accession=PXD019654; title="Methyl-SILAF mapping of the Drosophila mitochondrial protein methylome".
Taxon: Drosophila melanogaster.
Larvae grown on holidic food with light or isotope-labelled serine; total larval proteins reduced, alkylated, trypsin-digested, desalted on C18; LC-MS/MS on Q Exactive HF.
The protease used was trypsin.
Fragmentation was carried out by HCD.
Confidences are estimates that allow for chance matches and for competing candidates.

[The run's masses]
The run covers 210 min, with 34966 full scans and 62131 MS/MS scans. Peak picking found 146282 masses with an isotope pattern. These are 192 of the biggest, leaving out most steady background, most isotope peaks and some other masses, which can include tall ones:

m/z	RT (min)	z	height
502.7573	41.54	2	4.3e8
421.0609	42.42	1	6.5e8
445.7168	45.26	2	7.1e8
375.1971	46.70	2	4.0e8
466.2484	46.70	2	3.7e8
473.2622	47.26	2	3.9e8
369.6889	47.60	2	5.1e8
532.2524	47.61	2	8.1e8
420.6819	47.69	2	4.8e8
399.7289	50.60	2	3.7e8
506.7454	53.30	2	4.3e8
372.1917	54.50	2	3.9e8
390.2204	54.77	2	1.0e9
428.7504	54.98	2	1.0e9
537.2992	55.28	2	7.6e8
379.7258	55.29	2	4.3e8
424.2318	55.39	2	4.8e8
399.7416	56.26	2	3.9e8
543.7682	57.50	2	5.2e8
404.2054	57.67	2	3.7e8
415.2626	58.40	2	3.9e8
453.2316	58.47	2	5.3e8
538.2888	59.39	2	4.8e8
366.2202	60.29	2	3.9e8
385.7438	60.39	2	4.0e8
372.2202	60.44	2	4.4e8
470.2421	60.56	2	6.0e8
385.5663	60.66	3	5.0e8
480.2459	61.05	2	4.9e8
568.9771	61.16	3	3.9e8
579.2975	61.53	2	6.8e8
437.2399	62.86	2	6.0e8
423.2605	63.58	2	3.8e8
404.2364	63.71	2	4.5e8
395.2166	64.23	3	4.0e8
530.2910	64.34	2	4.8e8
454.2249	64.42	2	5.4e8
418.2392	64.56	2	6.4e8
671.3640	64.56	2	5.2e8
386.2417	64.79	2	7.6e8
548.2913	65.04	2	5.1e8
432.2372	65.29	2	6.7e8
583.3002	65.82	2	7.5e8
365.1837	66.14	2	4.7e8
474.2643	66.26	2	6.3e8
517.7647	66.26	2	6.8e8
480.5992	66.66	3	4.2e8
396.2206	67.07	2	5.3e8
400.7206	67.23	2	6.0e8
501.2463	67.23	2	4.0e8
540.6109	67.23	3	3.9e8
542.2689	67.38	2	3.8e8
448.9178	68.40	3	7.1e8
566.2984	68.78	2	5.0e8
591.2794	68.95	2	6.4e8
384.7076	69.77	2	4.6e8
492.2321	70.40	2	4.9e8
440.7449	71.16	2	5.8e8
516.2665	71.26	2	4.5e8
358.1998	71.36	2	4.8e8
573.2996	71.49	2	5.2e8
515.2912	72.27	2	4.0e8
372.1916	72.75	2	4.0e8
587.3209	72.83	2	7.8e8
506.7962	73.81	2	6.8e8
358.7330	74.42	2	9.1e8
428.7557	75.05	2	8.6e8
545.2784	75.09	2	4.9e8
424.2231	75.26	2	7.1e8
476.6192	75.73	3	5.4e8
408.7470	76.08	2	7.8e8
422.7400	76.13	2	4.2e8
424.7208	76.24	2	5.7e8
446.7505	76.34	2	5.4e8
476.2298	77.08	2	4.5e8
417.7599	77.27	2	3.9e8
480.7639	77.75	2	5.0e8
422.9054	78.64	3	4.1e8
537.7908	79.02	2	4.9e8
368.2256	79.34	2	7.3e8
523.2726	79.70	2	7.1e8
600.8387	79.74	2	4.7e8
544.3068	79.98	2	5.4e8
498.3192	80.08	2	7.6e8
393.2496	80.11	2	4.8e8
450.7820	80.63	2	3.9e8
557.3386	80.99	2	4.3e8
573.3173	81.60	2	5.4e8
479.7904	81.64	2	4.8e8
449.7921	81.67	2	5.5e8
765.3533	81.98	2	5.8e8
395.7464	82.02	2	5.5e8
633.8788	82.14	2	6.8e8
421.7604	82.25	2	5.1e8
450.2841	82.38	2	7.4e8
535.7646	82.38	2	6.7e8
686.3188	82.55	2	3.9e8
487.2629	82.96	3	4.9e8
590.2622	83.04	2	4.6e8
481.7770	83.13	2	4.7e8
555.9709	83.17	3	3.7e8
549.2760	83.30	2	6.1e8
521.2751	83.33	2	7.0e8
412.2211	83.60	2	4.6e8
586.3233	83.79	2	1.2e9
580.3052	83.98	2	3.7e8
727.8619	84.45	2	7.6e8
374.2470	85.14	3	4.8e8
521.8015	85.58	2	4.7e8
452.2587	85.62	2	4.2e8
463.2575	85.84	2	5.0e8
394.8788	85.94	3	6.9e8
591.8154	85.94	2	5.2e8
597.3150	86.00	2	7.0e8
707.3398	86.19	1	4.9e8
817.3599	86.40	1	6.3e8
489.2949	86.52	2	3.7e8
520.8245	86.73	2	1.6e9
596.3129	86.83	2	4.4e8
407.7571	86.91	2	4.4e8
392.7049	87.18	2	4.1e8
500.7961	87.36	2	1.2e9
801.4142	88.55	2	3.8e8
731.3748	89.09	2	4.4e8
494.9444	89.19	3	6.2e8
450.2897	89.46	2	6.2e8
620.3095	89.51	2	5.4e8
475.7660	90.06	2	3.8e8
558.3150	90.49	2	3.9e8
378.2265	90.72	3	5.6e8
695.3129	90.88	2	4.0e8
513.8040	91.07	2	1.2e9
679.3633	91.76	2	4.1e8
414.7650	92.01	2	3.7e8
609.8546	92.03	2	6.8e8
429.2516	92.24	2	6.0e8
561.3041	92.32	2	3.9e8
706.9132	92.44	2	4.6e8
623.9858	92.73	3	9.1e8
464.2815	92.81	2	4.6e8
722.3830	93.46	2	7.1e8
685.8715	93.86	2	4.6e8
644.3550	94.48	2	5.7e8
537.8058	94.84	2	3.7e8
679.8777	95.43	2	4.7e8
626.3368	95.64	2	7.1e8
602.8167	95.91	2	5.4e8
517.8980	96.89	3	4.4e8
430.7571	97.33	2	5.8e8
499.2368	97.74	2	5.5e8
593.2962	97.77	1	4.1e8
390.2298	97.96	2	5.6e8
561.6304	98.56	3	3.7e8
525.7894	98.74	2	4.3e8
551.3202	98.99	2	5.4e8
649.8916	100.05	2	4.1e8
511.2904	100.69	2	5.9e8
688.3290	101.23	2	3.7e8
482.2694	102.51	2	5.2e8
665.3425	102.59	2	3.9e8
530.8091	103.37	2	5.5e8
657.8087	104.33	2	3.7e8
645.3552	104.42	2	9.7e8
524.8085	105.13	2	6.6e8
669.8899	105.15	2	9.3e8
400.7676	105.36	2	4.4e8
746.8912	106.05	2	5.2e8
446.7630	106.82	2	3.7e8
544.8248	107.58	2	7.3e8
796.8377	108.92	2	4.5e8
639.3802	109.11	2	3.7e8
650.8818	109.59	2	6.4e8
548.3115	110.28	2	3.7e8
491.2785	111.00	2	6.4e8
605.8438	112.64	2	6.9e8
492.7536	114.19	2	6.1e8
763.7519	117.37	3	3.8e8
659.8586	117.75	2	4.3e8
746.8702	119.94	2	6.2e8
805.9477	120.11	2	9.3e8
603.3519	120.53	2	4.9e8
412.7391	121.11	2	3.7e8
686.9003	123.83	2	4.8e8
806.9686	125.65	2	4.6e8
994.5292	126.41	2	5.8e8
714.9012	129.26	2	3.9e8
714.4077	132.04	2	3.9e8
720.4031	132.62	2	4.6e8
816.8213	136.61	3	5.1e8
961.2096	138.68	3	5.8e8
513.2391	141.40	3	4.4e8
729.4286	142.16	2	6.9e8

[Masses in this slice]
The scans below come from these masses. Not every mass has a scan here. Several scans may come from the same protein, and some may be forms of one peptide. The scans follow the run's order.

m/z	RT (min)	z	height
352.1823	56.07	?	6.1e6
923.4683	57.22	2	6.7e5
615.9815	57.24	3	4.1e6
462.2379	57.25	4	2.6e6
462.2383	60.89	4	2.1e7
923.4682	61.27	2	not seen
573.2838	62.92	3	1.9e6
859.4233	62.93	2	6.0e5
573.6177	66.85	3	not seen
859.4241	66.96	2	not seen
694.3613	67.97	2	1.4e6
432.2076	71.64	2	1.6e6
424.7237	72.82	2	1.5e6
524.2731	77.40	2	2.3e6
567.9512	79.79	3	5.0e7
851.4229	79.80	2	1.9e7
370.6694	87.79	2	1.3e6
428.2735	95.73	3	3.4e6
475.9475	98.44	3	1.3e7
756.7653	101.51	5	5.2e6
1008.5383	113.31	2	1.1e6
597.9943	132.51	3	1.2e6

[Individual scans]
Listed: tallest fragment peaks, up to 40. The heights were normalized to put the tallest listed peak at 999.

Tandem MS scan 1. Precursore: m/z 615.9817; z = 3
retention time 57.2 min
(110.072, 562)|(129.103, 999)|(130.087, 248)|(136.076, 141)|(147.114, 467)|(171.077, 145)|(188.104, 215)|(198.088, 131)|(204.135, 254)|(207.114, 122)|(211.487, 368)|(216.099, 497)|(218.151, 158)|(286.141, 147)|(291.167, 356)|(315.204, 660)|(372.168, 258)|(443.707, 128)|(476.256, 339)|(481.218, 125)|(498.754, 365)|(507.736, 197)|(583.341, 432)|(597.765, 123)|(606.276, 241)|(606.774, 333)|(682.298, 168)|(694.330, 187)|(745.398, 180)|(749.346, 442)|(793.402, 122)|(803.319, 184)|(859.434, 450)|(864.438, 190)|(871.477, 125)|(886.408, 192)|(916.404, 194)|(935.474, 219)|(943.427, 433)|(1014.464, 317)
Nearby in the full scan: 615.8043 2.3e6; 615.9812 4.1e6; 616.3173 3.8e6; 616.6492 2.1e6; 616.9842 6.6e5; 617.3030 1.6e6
Plausible peptides:
* KTDVTHTQAAVAM[+15.9949]PTMK, probability 0.90
Source protein: Probable methylmalonate-semialdehyde/malonate-semialdehyde dehydrogenase [acylating], mitochondrial (CG17896, Q7KW39)
Fragment matches:
mz,ion
147.114,y1+
476.256,y4+
694.330,y6+
793.402,y7+
864.438,y8+
935.474,y9+
129.103,y1-H2O+
130.087,y1-NH3+
871.477,y9-CH4SO+
110.072,imm H

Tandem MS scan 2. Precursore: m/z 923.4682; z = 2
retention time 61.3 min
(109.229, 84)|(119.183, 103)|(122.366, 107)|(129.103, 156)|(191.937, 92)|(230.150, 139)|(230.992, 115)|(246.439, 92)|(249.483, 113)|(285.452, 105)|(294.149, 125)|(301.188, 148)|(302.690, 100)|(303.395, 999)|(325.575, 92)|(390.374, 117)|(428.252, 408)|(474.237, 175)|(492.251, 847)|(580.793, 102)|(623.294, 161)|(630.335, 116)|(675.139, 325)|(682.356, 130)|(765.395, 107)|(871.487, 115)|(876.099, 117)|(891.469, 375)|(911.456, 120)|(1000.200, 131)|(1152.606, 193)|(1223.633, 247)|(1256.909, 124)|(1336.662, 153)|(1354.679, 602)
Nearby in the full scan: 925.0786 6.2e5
Plausible peptides:
* KTDVTHTQAAVAMPTM[+15.9949]K, probability 0.90
Source protein: Probable methylmalonate-semialdehyde/malonate-semialdehyde dehydrogenase [acylating], mitochondrial (CG17896, Q7KW39)
Fragment matches:
mz,ion
294.149,y2+
492.251,y4+
623.294,y5+
230.150,b2+
682.356,b6+
911.456,b8+
1152.606,b11+
1223.633,b12+
1354.679,b13+
129.103,y1-H2O+
428.252,y4-CH4SO+
474.237,y4-H2O+
765.395,b7-H2O+
1336.662,b13-H2O+
891.469,precursor-CH4SO++

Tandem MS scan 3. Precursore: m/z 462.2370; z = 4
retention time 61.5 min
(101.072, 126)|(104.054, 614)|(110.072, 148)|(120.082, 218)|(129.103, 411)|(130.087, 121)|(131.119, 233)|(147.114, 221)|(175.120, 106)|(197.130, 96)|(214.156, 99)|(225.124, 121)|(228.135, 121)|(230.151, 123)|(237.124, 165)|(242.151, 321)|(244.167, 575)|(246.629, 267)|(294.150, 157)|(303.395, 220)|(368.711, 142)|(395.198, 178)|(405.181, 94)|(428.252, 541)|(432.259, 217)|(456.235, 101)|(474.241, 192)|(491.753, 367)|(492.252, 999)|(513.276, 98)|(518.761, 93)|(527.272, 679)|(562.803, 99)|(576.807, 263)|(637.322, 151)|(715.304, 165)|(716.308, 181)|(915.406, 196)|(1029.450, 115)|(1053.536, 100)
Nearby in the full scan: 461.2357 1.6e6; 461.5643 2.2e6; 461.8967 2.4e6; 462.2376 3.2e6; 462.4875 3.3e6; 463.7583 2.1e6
Same neutral mass as scan 2, at another charge and at about the same time. Recurring here: that scan's b2+, y2+ and y4+.
Plausible peptides:
* KTDVTHTQAAVAMPTM[+15.9949]K, probability 0.99
Source protein: Probable methylmalonate-semialdehyde/malonate-semialdehyde dehydrogenase [acylating], mitochondrial (CG17896, Q7KW39)
Fragment matches:
mz,ion
147.114,y1+
294.150,y2+
395.198,y3+
492.252,y4+
246.629,y4++
230.151,b2+
456.235,b8++
491.753,b9++
1053.536,b10+
527.272,b10++
576.807,b11++
129.103,y1-H2O+
130.087,y1-NH3+
428.252,y4-CH4SO+
474.241,y4-H2O+
518.761,b10-NH3++
242.151,internal-AAV
101.072,imm Q
104.054,imm M
110.072,imm H

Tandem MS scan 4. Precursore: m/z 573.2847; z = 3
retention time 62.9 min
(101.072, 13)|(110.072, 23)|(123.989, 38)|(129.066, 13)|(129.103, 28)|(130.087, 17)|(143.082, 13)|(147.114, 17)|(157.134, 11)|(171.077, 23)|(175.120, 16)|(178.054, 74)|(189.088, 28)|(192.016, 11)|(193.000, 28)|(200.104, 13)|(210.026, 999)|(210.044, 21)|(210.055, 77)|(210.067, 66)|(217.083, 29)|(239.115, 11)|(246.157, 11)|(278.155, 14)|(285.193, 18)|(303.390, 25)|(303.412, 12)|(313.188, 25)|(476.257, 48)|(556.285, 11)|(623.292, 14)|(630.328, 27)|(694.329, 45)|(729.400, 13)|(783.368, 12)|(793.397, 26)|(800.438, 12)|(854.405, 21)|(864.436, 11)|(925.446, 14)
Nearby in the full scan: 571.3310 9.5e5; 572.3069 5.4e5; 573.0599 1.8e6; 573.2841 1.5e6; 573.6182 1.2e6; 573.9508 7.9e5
Against scan 1, the neutral mass is about 128.09 Da lighter. Shared peaks include that scan's y1+, y4+, y6+, y7+ and y8+.
Plausible peptides:
* TDVTHTQAAVAM[+15.9949]PTMK, probability 0.99
Source protein: Probable methylmalonate-semialdehyde/malonate-semialdehyde dehydrogenase [acylating], mitochondrial (CG17896, Q7KW39)
Fragment matches:
mz,ion
147.114,y1+
278.155,y2+
476.257,y4+
623.292,y5+
694.329,y6+
793.397,y7+
864.436,y8+
217.083,b2+
783.368,b7+
854.405,b8+
925.446,b9+
129.103,y1-H2O+
130.087,y1-NH3+
630.328,y6-CH4SO+
729.400,y7-CH4SO+
800.438,y8-CH4SO+
189.088,a2+
101.072,imm Q
110.072,imm H

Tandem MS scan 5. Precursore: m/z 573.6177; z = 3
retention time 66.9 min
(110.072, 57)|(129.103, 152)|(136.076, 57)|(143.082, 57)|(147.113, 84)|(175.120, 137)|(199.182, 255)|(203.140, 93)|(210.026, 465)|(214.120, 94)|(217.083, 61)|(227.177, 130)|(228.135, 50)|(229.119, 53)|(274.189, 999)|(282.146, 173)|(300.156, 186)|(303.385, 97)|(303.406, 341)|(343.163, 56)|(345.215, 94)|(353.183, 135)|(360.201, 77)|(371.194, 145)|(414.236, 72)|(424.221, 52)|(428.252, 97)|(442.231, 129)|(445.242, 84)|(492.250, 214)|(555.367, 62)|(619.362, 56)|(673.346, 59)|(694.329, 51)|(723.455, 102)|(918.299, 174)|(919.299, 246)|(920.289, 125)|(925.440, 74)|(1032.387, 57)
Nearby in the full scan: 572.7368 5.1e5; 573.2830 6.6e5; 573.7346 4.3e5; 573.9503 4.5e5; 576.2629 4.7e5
Plausible peptides:
* TDVTHTQAAVAMPTM[+15.9949]K at M+1, probability 0.85
Source protein: Probable methylmalonate-semialdehyde/malonate-semialdehyde dehydrogenase [acylating], mitochondrial (CG17896, Q7KW39)
Fragment matches:
mz,ion
147.113,y1+
492.250,y4+
694.329,y6+
217.083,b2+
925.440,b9+
129.103,y1-H2O+
428.252,y4-CH4SO+
110.072,imm H

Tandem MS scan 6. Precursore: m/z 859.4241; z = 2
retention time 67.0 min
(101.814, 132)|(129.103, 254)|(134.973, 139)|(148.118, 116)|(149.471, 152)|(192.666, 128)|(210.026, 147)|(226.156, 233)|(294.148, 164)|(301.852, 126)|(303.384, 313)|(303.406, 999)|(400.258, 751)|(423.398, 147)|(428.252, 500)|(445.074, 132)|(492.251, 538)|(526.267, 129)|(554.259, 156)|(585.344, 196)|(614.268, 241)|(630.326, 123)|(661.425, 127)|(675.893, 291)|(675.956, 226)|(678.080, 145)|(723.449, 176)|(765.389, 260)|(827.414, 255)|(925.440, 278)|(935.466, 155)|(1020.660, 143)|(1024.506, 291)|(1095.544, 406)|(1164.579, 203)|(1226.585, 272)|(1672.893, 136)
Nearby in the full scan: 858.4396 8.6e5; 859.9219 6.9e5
Compared with scan 3, the neutral mass is about 128.09 Da lighter. Shared peaks include scan 3's y2+ and y4+. Moved by the same mass: that scan's b10+ to 925.440 (b9+ here).
Plausible peptides:
* TDVTHTQAAVAMPTM[+15.9949]K, probability 0.90
Source protein: Probable methylmalonate-semialdehyde/malonate-semialdehyde dehydrogenase [acylating], mitochondrial (CG17896, Q7KW39)
Fragment matches:
mz,ion
294.148,y2+
492.251,y4+
935.466,y9+
1164.579,y11+
554.259,b5+
925.440,b9+
1024.506,b10+
1095.544,b11+
1226.585,b12+
129.103,y1-H2O+
428.252,y4-CH4SO+
630.326,y6-CH4SO+
827.414,precursor-CH4SO++

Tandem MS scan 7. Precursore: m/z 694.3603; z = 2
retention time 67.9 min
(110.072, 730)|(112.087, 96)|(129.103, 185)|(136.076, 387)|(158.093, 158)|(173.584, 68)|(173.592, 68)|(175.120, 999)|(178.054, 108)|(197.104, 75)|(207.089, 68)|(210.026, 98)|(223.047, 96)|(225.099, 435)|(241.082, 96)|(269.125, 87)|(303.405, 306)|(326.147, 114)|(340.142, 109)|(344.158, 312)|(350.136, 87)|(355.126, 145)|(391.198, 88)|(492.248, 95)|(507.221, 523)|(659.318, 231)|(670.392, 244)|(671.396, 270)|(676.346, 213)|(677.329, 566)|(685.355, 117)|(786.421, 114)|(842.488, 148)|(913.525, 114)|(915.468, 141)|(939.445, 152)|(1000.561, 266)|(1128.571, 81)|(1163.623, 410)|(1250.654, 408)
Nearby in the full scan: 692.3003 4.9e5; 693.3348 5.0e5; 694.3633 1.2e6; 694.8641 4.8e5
Plausible peptides:
* HSYSAGLQLQQR, probability 0.99
Source protein: Putative lipoyltransferase 2, mitochondrial (Lipt2, Q9VN27)
Fragment matches:
mz,ion
175.120,y1+
842.488,y7+
913.525,y8+
1000.561,y9+
1163.623,y10+
1250.654,y11+
225.099,b2+
158.093,y1-NH3+
207.089,b2-H2O+
197.104,a2+
685.355,precursor-H2O++
110.072,imm H
112.087,imm R-NH3
136.076,imm Y

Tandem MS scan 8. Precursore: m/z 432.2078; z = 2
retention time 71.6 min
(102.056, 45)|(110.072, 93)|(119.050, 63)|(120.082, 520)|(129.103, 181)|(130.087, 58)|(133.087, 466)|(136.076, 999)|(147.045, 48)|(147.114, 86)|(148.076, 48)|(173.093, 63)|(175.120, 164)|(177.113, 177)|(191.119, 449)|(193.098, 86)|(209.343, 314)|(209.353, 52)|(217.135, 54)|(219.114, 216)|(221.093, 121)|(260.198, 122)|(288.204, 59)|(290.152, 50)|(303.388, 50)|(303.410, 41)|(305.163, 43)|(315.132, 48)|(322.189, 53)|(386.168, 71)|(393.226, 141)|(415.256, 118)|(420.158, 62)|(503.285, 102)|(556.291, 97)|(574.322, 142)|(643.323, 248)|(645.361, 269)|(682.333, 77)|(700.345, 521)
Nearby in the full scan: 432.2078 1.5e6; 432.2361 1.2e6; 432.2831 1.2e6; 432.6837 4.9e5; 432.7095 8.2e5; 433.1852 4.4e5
Plausible peptides:
* YGSYAFR, probability 0.99
Source protein: Chitinase-like protein Idgf3 (Idgf3, Q8MLZ7)
Fragment matches:
mz,ion
175.120,y1+
322.189,y2+
393.226,y3+
556.291,y4+
643.323,y5+
700.345,y6+
221.093,b2+
305.163,y2-NH3+
682.333,y6-H2O+
193.098,a2+
191.119,internal-AF-CO
219.114,internal-AF
120.082,imm F
136.076,imm Y

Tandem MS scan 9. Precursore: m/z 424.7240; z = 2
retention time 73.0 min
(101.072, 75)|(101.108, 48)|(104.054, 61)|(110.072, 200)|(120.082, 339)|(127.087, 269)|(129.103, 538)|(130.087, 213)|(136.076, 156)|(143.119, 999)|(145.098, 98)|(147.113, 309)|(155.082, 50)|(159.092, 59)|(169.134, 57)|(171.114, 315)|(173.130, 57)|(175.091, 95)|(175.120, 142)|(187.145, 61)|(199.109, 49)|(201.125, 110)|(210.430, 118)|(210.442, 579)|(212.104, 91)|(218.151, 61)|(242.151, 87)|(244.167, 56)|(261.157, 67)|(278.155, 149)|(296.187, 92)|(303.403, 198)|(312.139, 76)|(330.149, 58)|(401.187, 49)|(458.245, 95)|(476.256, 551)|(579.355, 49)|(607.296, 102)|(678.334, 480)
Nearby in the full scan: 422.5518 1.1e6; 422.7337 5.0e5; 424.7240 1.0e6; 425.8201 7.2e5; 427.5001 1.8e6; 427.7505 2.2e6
Compared with scan 4, this peptide measures about 869.40 Da lighter. The peaks in common include that scan's y1+, y2+ and y4+.
Plausible peptides:
* AVAMPTMK, probability 0.99
Source protein: Probable methylmalonate-semialdehyde/malonate-semialdehyde dehydrogenase [acylating], mitochondrial (CG17896, Q7KW39)
Fragment matches:
mz,ion
147.113,y1+
278.155,y2+
476.256,y4+
607.296,y5+
678.334,y6+
171.114,b2+
242.151,b3+
129.103,y1-H2O+
130.087,y1-NH3+
458.245,y4-H2O+
143.119,a2+
199.109,internal-PT
312.139,internal-MPT-H2O
330.149,internal-MPT
401.187,internal-AMPT
101.108,imm K
104.054,imm M

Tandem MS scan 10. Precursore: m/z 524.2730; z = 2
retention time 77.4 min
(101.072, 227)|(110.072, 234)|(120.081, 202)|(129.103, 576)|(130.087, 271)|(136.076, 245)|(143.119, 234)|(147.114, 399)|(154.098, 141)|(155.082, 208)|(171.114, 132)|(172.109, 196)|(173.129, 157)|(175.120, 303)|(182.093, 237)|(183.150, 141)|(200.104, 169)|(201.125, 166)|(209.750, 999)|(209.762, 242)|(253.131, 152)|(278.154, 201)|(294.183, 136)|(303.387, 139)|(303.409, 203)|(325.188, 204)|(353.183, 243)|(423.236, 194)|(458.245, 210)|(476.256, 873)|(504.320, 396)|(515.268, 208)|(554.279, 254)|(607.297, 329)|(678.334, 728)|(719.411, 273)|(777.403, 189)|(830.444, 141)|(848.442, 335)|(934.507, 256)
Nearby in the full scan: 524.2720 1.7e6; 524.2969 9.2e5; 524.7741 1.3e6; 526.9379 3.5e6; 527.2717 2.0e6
Against scan 9, this peptide measures about 199.10 Da heavier. Shared peaks include that scan's y1+, y2+, y4+, y5+ and y6+.
Plausible peptides:
* QAAVAMPTMK, probability 0.99
Source protein: Probable methylmalonate-semialdehyde/malonate-semialdehyde dehydrogenase [acylating], mitochondrial (CG17896, Q7KW39)
Fragment matches:
mz,ion
147.114,y1+
278.154,y2+
476.256,y4+
607.297,y5+
678.334,y6+
777.403,y7+
848.442,y8+
200.104,b2+
129.103,y1-H2O+
130.087,y1-NH3+
458.245,y4-H2O+
182.093,b2-H2O+
253.131,b3-H2O+
353.183,b4-NH3+
423.236,b5-H2O+
554.279,b6-H2O+
101.072,a1+
172.109,a2+
515.268,precursor-H2O++
143.119,internal-AV-CO
171.114,internal-AV

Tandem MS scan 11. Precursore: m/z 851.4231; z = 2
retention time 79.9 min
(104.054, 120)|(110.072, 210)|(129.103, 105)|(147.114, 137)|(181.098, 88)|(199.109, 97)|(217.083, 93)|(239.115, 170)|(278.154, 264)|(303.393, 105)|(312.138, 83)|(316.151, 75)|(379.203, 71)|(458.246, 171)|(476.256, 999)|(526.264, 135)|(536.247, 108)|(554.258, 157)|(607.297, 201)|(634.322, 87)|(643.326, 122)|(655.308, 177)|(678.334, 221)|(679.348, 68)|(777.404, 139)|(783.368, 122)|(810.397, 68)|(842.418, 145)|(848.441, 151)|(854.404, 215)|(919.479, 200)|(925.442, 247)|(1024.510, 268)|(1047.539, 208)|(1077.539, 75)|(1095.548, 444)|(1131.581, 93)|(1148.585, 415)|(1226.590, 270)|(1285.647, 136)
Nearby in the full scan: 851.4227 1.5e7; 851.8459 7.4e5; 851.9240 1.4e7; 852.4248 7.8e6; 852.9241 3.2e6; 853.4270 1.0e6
Relative to scan 4, this peptide measures about 16.00 Da lighter. Recurring here: that scan's b2+, b7+, b8+, b9+, y1+, y2+ and y4+. Shifted by that mass: that scan's y5+ to 607.297, y6+ to 678.334, y7+ to 777.404, y8+ to 848.441.
Plausible peptides:
* TDVTHTQAAVAMPTMK, probability 0.99
Source protein: Probable methylmalonate-semialdehyde/malonate-semialdehyde dehydrogenase [acylating], mitochondrial (CG17896, Q7KW39)
Fragment matches:
mz,ion
147.114,y1+
278.154,y2+
379.203,y3+
476.256,y4+
607.297,y5+
678.334,y6+
777.404,y7+
848.441,y8+
919.479,y9+
1047.539,y10+
1148.585,y11+
1285.647,y12+
643.326,y12++
217.083,b2+
316.151,b3+
554.258,b5+
655.308,b6+
783.368,b7+
854.404,b8+
925.442,b9+
1024.510,b10+
1095.548,b11+
1226.590,b12+
129.103,y1-H2O+
458.246,y4-H2O+
634.322,y12-H2O++
536.247,b5-H2O+
1077.539,b11-H2O+
526.264,a5+
842.418,precursor-H2O++
181.098,internal-PT-H2O
199.109,internal-PT
239.115,internal-TH
104.054,imm M
110.072,imm H

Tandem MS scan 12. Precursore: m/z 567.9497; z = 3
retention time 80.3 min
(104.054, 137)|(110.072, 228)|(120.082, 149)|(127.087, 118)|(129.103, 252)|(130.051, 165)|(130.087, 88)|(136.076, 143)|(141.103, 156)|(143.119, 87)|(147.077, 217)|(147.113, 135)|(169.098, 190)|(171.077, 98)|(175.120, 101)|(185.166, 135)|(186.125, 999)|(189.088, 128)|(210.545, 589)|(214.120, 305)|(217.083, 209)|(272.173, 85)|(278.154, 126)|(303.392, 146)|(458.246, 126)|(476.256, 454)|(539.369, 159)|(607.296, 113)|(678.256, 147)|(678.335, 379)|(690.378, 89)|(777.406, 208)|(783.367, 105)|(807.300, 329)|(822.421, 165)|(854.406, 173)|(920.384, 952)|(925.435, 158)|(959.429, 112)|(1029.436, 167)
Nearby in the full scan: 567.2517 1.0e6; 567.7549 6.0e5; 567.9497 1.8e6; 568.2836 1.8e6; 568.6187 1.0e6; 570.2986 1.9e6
The same neutral mass as scan 11, in a different charge state and at about the same time. The peaks in common include that scan's b8+, b9+, y1+, y2+, y4+, y5+, y6+ and y7+.
Plausible peptides:
* TDVTHTQAAVAMPTMK, probability 0.99
Source protein: Probable methylmalonate-semialdehyde/malonate-semialdehyde dehydrogenase [acylating], mitochondrial (CG17896, Q7KW39)
Fragment matches:
mz,ion
147.113,y1+
278.154,y2+
476.256,y4+
607.296,y5+
678.335,y6+
777.406,y7+
217.083,b2+
783.367,b7+
854.406,b8+
925.435,b9+
129.103,y1-H2O+
130.087,y1-NH3+
458.246,y4-H2O+
189.088,a2+
104.054,imm M
110.072,imm H

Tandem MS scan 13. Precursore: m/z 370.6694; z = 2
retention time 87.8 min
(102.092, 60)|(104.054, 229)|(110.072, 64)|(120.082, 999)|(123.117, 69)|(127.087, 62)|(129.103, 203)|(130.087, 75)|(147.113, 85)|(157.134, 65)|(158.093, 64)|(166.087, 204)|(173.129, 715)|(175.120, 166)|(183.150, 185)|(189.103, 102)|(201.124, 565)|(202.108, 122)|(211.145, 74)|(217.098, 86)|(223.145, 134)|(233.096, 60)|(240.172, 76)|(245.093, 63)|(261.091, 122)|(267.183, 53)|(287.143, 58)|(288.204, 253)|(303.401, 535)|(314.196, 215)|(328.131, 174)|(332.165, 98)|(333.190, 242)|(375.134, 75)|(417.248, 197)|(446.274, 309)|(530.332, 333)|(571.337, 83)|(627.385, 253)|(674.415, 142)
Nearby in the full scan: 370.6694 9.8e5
Plausible peptides: unknown

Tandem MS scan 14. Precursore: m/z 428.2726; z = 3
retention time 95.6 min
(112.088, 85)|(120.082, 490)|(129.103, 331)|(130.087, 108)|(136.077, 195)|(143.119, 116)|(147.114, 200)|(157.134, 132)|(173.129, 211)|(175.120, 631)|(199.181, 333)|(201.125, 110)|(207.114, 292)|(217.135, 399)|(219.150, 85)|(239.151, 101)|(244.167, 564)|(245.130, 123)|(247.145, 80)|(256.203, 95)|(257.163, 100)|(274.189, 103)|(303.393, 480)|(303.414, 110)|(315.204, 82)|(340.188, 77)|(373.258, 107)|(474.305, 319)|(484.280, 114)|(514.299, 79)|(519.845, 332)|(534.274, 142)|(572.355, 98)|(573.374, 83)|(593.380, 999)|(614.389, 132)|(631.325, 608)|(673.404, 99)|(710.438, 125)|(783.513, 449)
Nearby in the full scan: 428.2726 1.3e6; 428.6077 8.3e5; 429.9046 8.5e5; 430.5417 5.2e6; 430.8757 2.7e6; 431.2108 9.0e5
Plausible peptides:
* PFVRPLVTVVR, probability 0.99
Source protein: Putative lipoyltransferase 2, mitochondrial (Lipt2, Q9VN27)
Fragment matches:
mz,ion
175.120,y1+
274.189,y2+
373.258,y3+
474.305,y4+
573.374,y5+
783.513,y7+
519.845,y9++
593.380,y10++
245.130,b2+
710.438,b6+
257.163,y2-NH3+
217.135,a2+
173.129,internal-VT-CO
201.125,internal-VT
219.150,internal-FV-CO
247.145,internal-FV
112.088,imm R-NH3
120.082,imm F

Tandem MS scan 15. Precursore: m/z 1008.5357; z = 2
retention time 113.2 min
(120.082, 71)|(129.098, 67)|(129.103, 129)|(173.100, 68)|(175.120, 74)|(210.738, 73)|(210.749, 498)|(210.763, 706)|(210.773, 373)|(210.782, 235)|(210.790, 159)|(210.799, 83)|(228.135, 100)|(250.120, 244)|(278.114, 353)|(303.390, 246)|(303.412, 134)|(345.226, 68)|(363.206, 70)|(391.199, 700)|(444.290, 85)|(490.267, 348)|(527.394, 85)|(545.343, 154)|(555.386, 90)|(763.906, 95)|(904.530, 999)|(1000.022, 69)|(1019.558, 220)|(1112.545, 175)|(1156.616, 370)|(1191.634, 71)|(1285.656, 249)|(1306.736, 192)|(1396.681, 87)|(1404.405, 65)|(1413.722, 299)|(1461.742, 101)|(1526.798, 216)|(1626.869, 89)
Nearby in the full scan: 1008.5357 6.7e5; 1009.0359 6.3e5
Plausible peptides:
* NYLVLQEHDPVYTVGLR, probability 0.99
Source protein: Putative lipoyltransferase 2, mitochondrial (Lipt2, Q9VN27)
Fragment matches:
mz,ion
175.120,y1+
345.226,y3+
444.290,y4+
545.343,y5+
904.530,y8+
1019.558,y9+
1156.616,y10+
1285.656,y11+
1413.722,y12+
1526.798,y13+
763.906,y13++
278.114,b2+
391.199,b3+
490.267,b4+
1112.545,b9+
1396.681,y12-NH3+
250.120,a2+
363.206,a3+
1000.022,precursor-NH3++

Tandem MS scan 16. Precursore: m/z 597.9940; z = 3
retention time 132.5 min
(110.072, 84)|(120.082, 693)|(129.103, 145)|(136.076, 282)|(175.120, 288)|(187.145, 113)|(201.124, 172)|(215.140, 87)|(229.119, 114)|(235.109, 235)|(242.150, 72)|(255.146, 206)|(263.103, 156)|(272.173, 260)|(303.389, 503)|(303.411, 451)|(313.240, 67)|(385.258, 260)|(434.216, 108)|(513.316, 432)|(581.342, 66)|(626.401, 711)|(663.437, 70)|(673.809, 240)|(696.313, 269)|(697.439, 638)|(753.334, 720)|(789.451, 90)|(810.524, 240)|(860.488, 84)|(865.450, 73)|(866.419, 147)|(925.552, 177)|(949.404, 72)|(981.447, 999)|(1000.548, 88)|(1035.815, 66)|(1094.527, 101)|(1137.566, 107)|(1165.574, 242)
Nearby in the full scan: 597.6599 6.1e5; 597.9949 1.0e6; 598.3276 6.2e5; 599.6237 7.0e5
Plausible peptides:
* RYNFDGLDLALQLPR at M+1, probability 0.99
Source protein: Chitinase-like protein Idgf3 (Idgf3, Q8MLZ7)
Fragment matches:
mz,ion
175.120,y1+
272.173,y2+
385.258,y3+
513.316,y4+
626.401,y5+
697.439,y6+
810.524,y7+
925.552,y8+
434.216,b3+
696.313,b5+
753.334,b6+
866.419,b7+
981.447,b8+
1094.527,b9+
1165.574,b10+
255.146,y2-NH3+
201.124,internal-LD-CO
229.119,internal-LD
235.109,internal-FD-CO
242.150,internal-LQ
263.103,internal-FD
120.082,imm F
136.076,imm Y

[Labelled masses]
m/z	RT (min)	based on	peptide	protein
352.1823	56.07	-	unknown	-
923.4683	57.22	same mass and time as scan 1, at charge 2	KTDVTHTQAAVAM[+15.9949]PTMK	CG17896
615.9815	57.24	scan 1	KTDVTHTQAAVAM[+15.9949]PTMK	CG17896
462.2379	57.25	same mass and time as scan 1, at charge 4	KTDVTHTQAAVAM[+15.9949]PTMK	CG17896
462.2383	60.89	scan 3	KTDVTHTQAAVAMPTM[+15.9949]K	CG17896
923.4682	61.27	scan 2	KTDVTHTQAAVAMPTM[+15.9949]K	CG17896
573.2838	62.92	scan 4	TDVTHTQAAVAM[+15.9949]PTMK	CG17896
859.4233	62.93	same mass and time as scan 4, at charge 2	TDVTHTQAAVAM[+15.9949]PTMK	CG17896
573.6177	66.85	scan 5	TDVTHTQAAVAMPTM[+15.9949]K at M+1	CG17896
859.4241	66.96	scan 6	TDVTHTQAAVAMPTM[+15.9949]K	CG17896
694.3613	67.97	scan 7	HSYSAGLQLQQR	Lipt2
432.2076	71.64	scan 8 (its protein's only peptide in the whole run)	YGSYAFR	Idgf3 (rests on one peptide)
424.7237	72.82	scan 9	AVAMPTMK	CG17896
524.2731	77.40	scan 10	QAAVAMPTMK	CG17896
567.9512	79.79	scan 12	TDVTHTQAAVAMPTMK	CG17896
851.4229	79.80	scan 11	TDVTHTQAAVAMPTMK	CG17896
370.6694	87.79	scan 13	unknown	-
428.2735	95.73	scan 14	PFVRPLVTVVR	Lipt2
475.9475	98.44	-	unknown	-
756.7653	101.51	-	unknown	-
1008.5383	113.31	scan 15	NYLVLQEHDPVYTVGLR	Lipt2
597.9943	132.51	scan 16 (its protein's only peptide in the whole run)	RYNFDGLDLALQLPR at M+1	Idgf3 (rests on one peptide)

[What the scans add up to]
- Scans 1, 2, 3, 4, 5, 6, 9, 10, 11 and 12: 4 peptides of Probable methylmalonate-semialdehyde/malonate-semialdehyde dehydrogenase [acylating], mitochondrial (CG17896, Q7KW39). These scans cover residues 504-520 of its 520 residues.
- Scans 7, 14 and 15: 3 peptides of Putative lipoyltransferase 2, mitochondrial (Lipt2, Q9VN27). These scans cover residues 2-12, 16-27 and 43-59 of its 234 residues.
- Scans 8 and 16: 2 peptides of Chitinase-like protein Idgf3 (Idgf3, Q8MLZ7). These scans cover residues 142-156 and 370-376 of its 441 residues.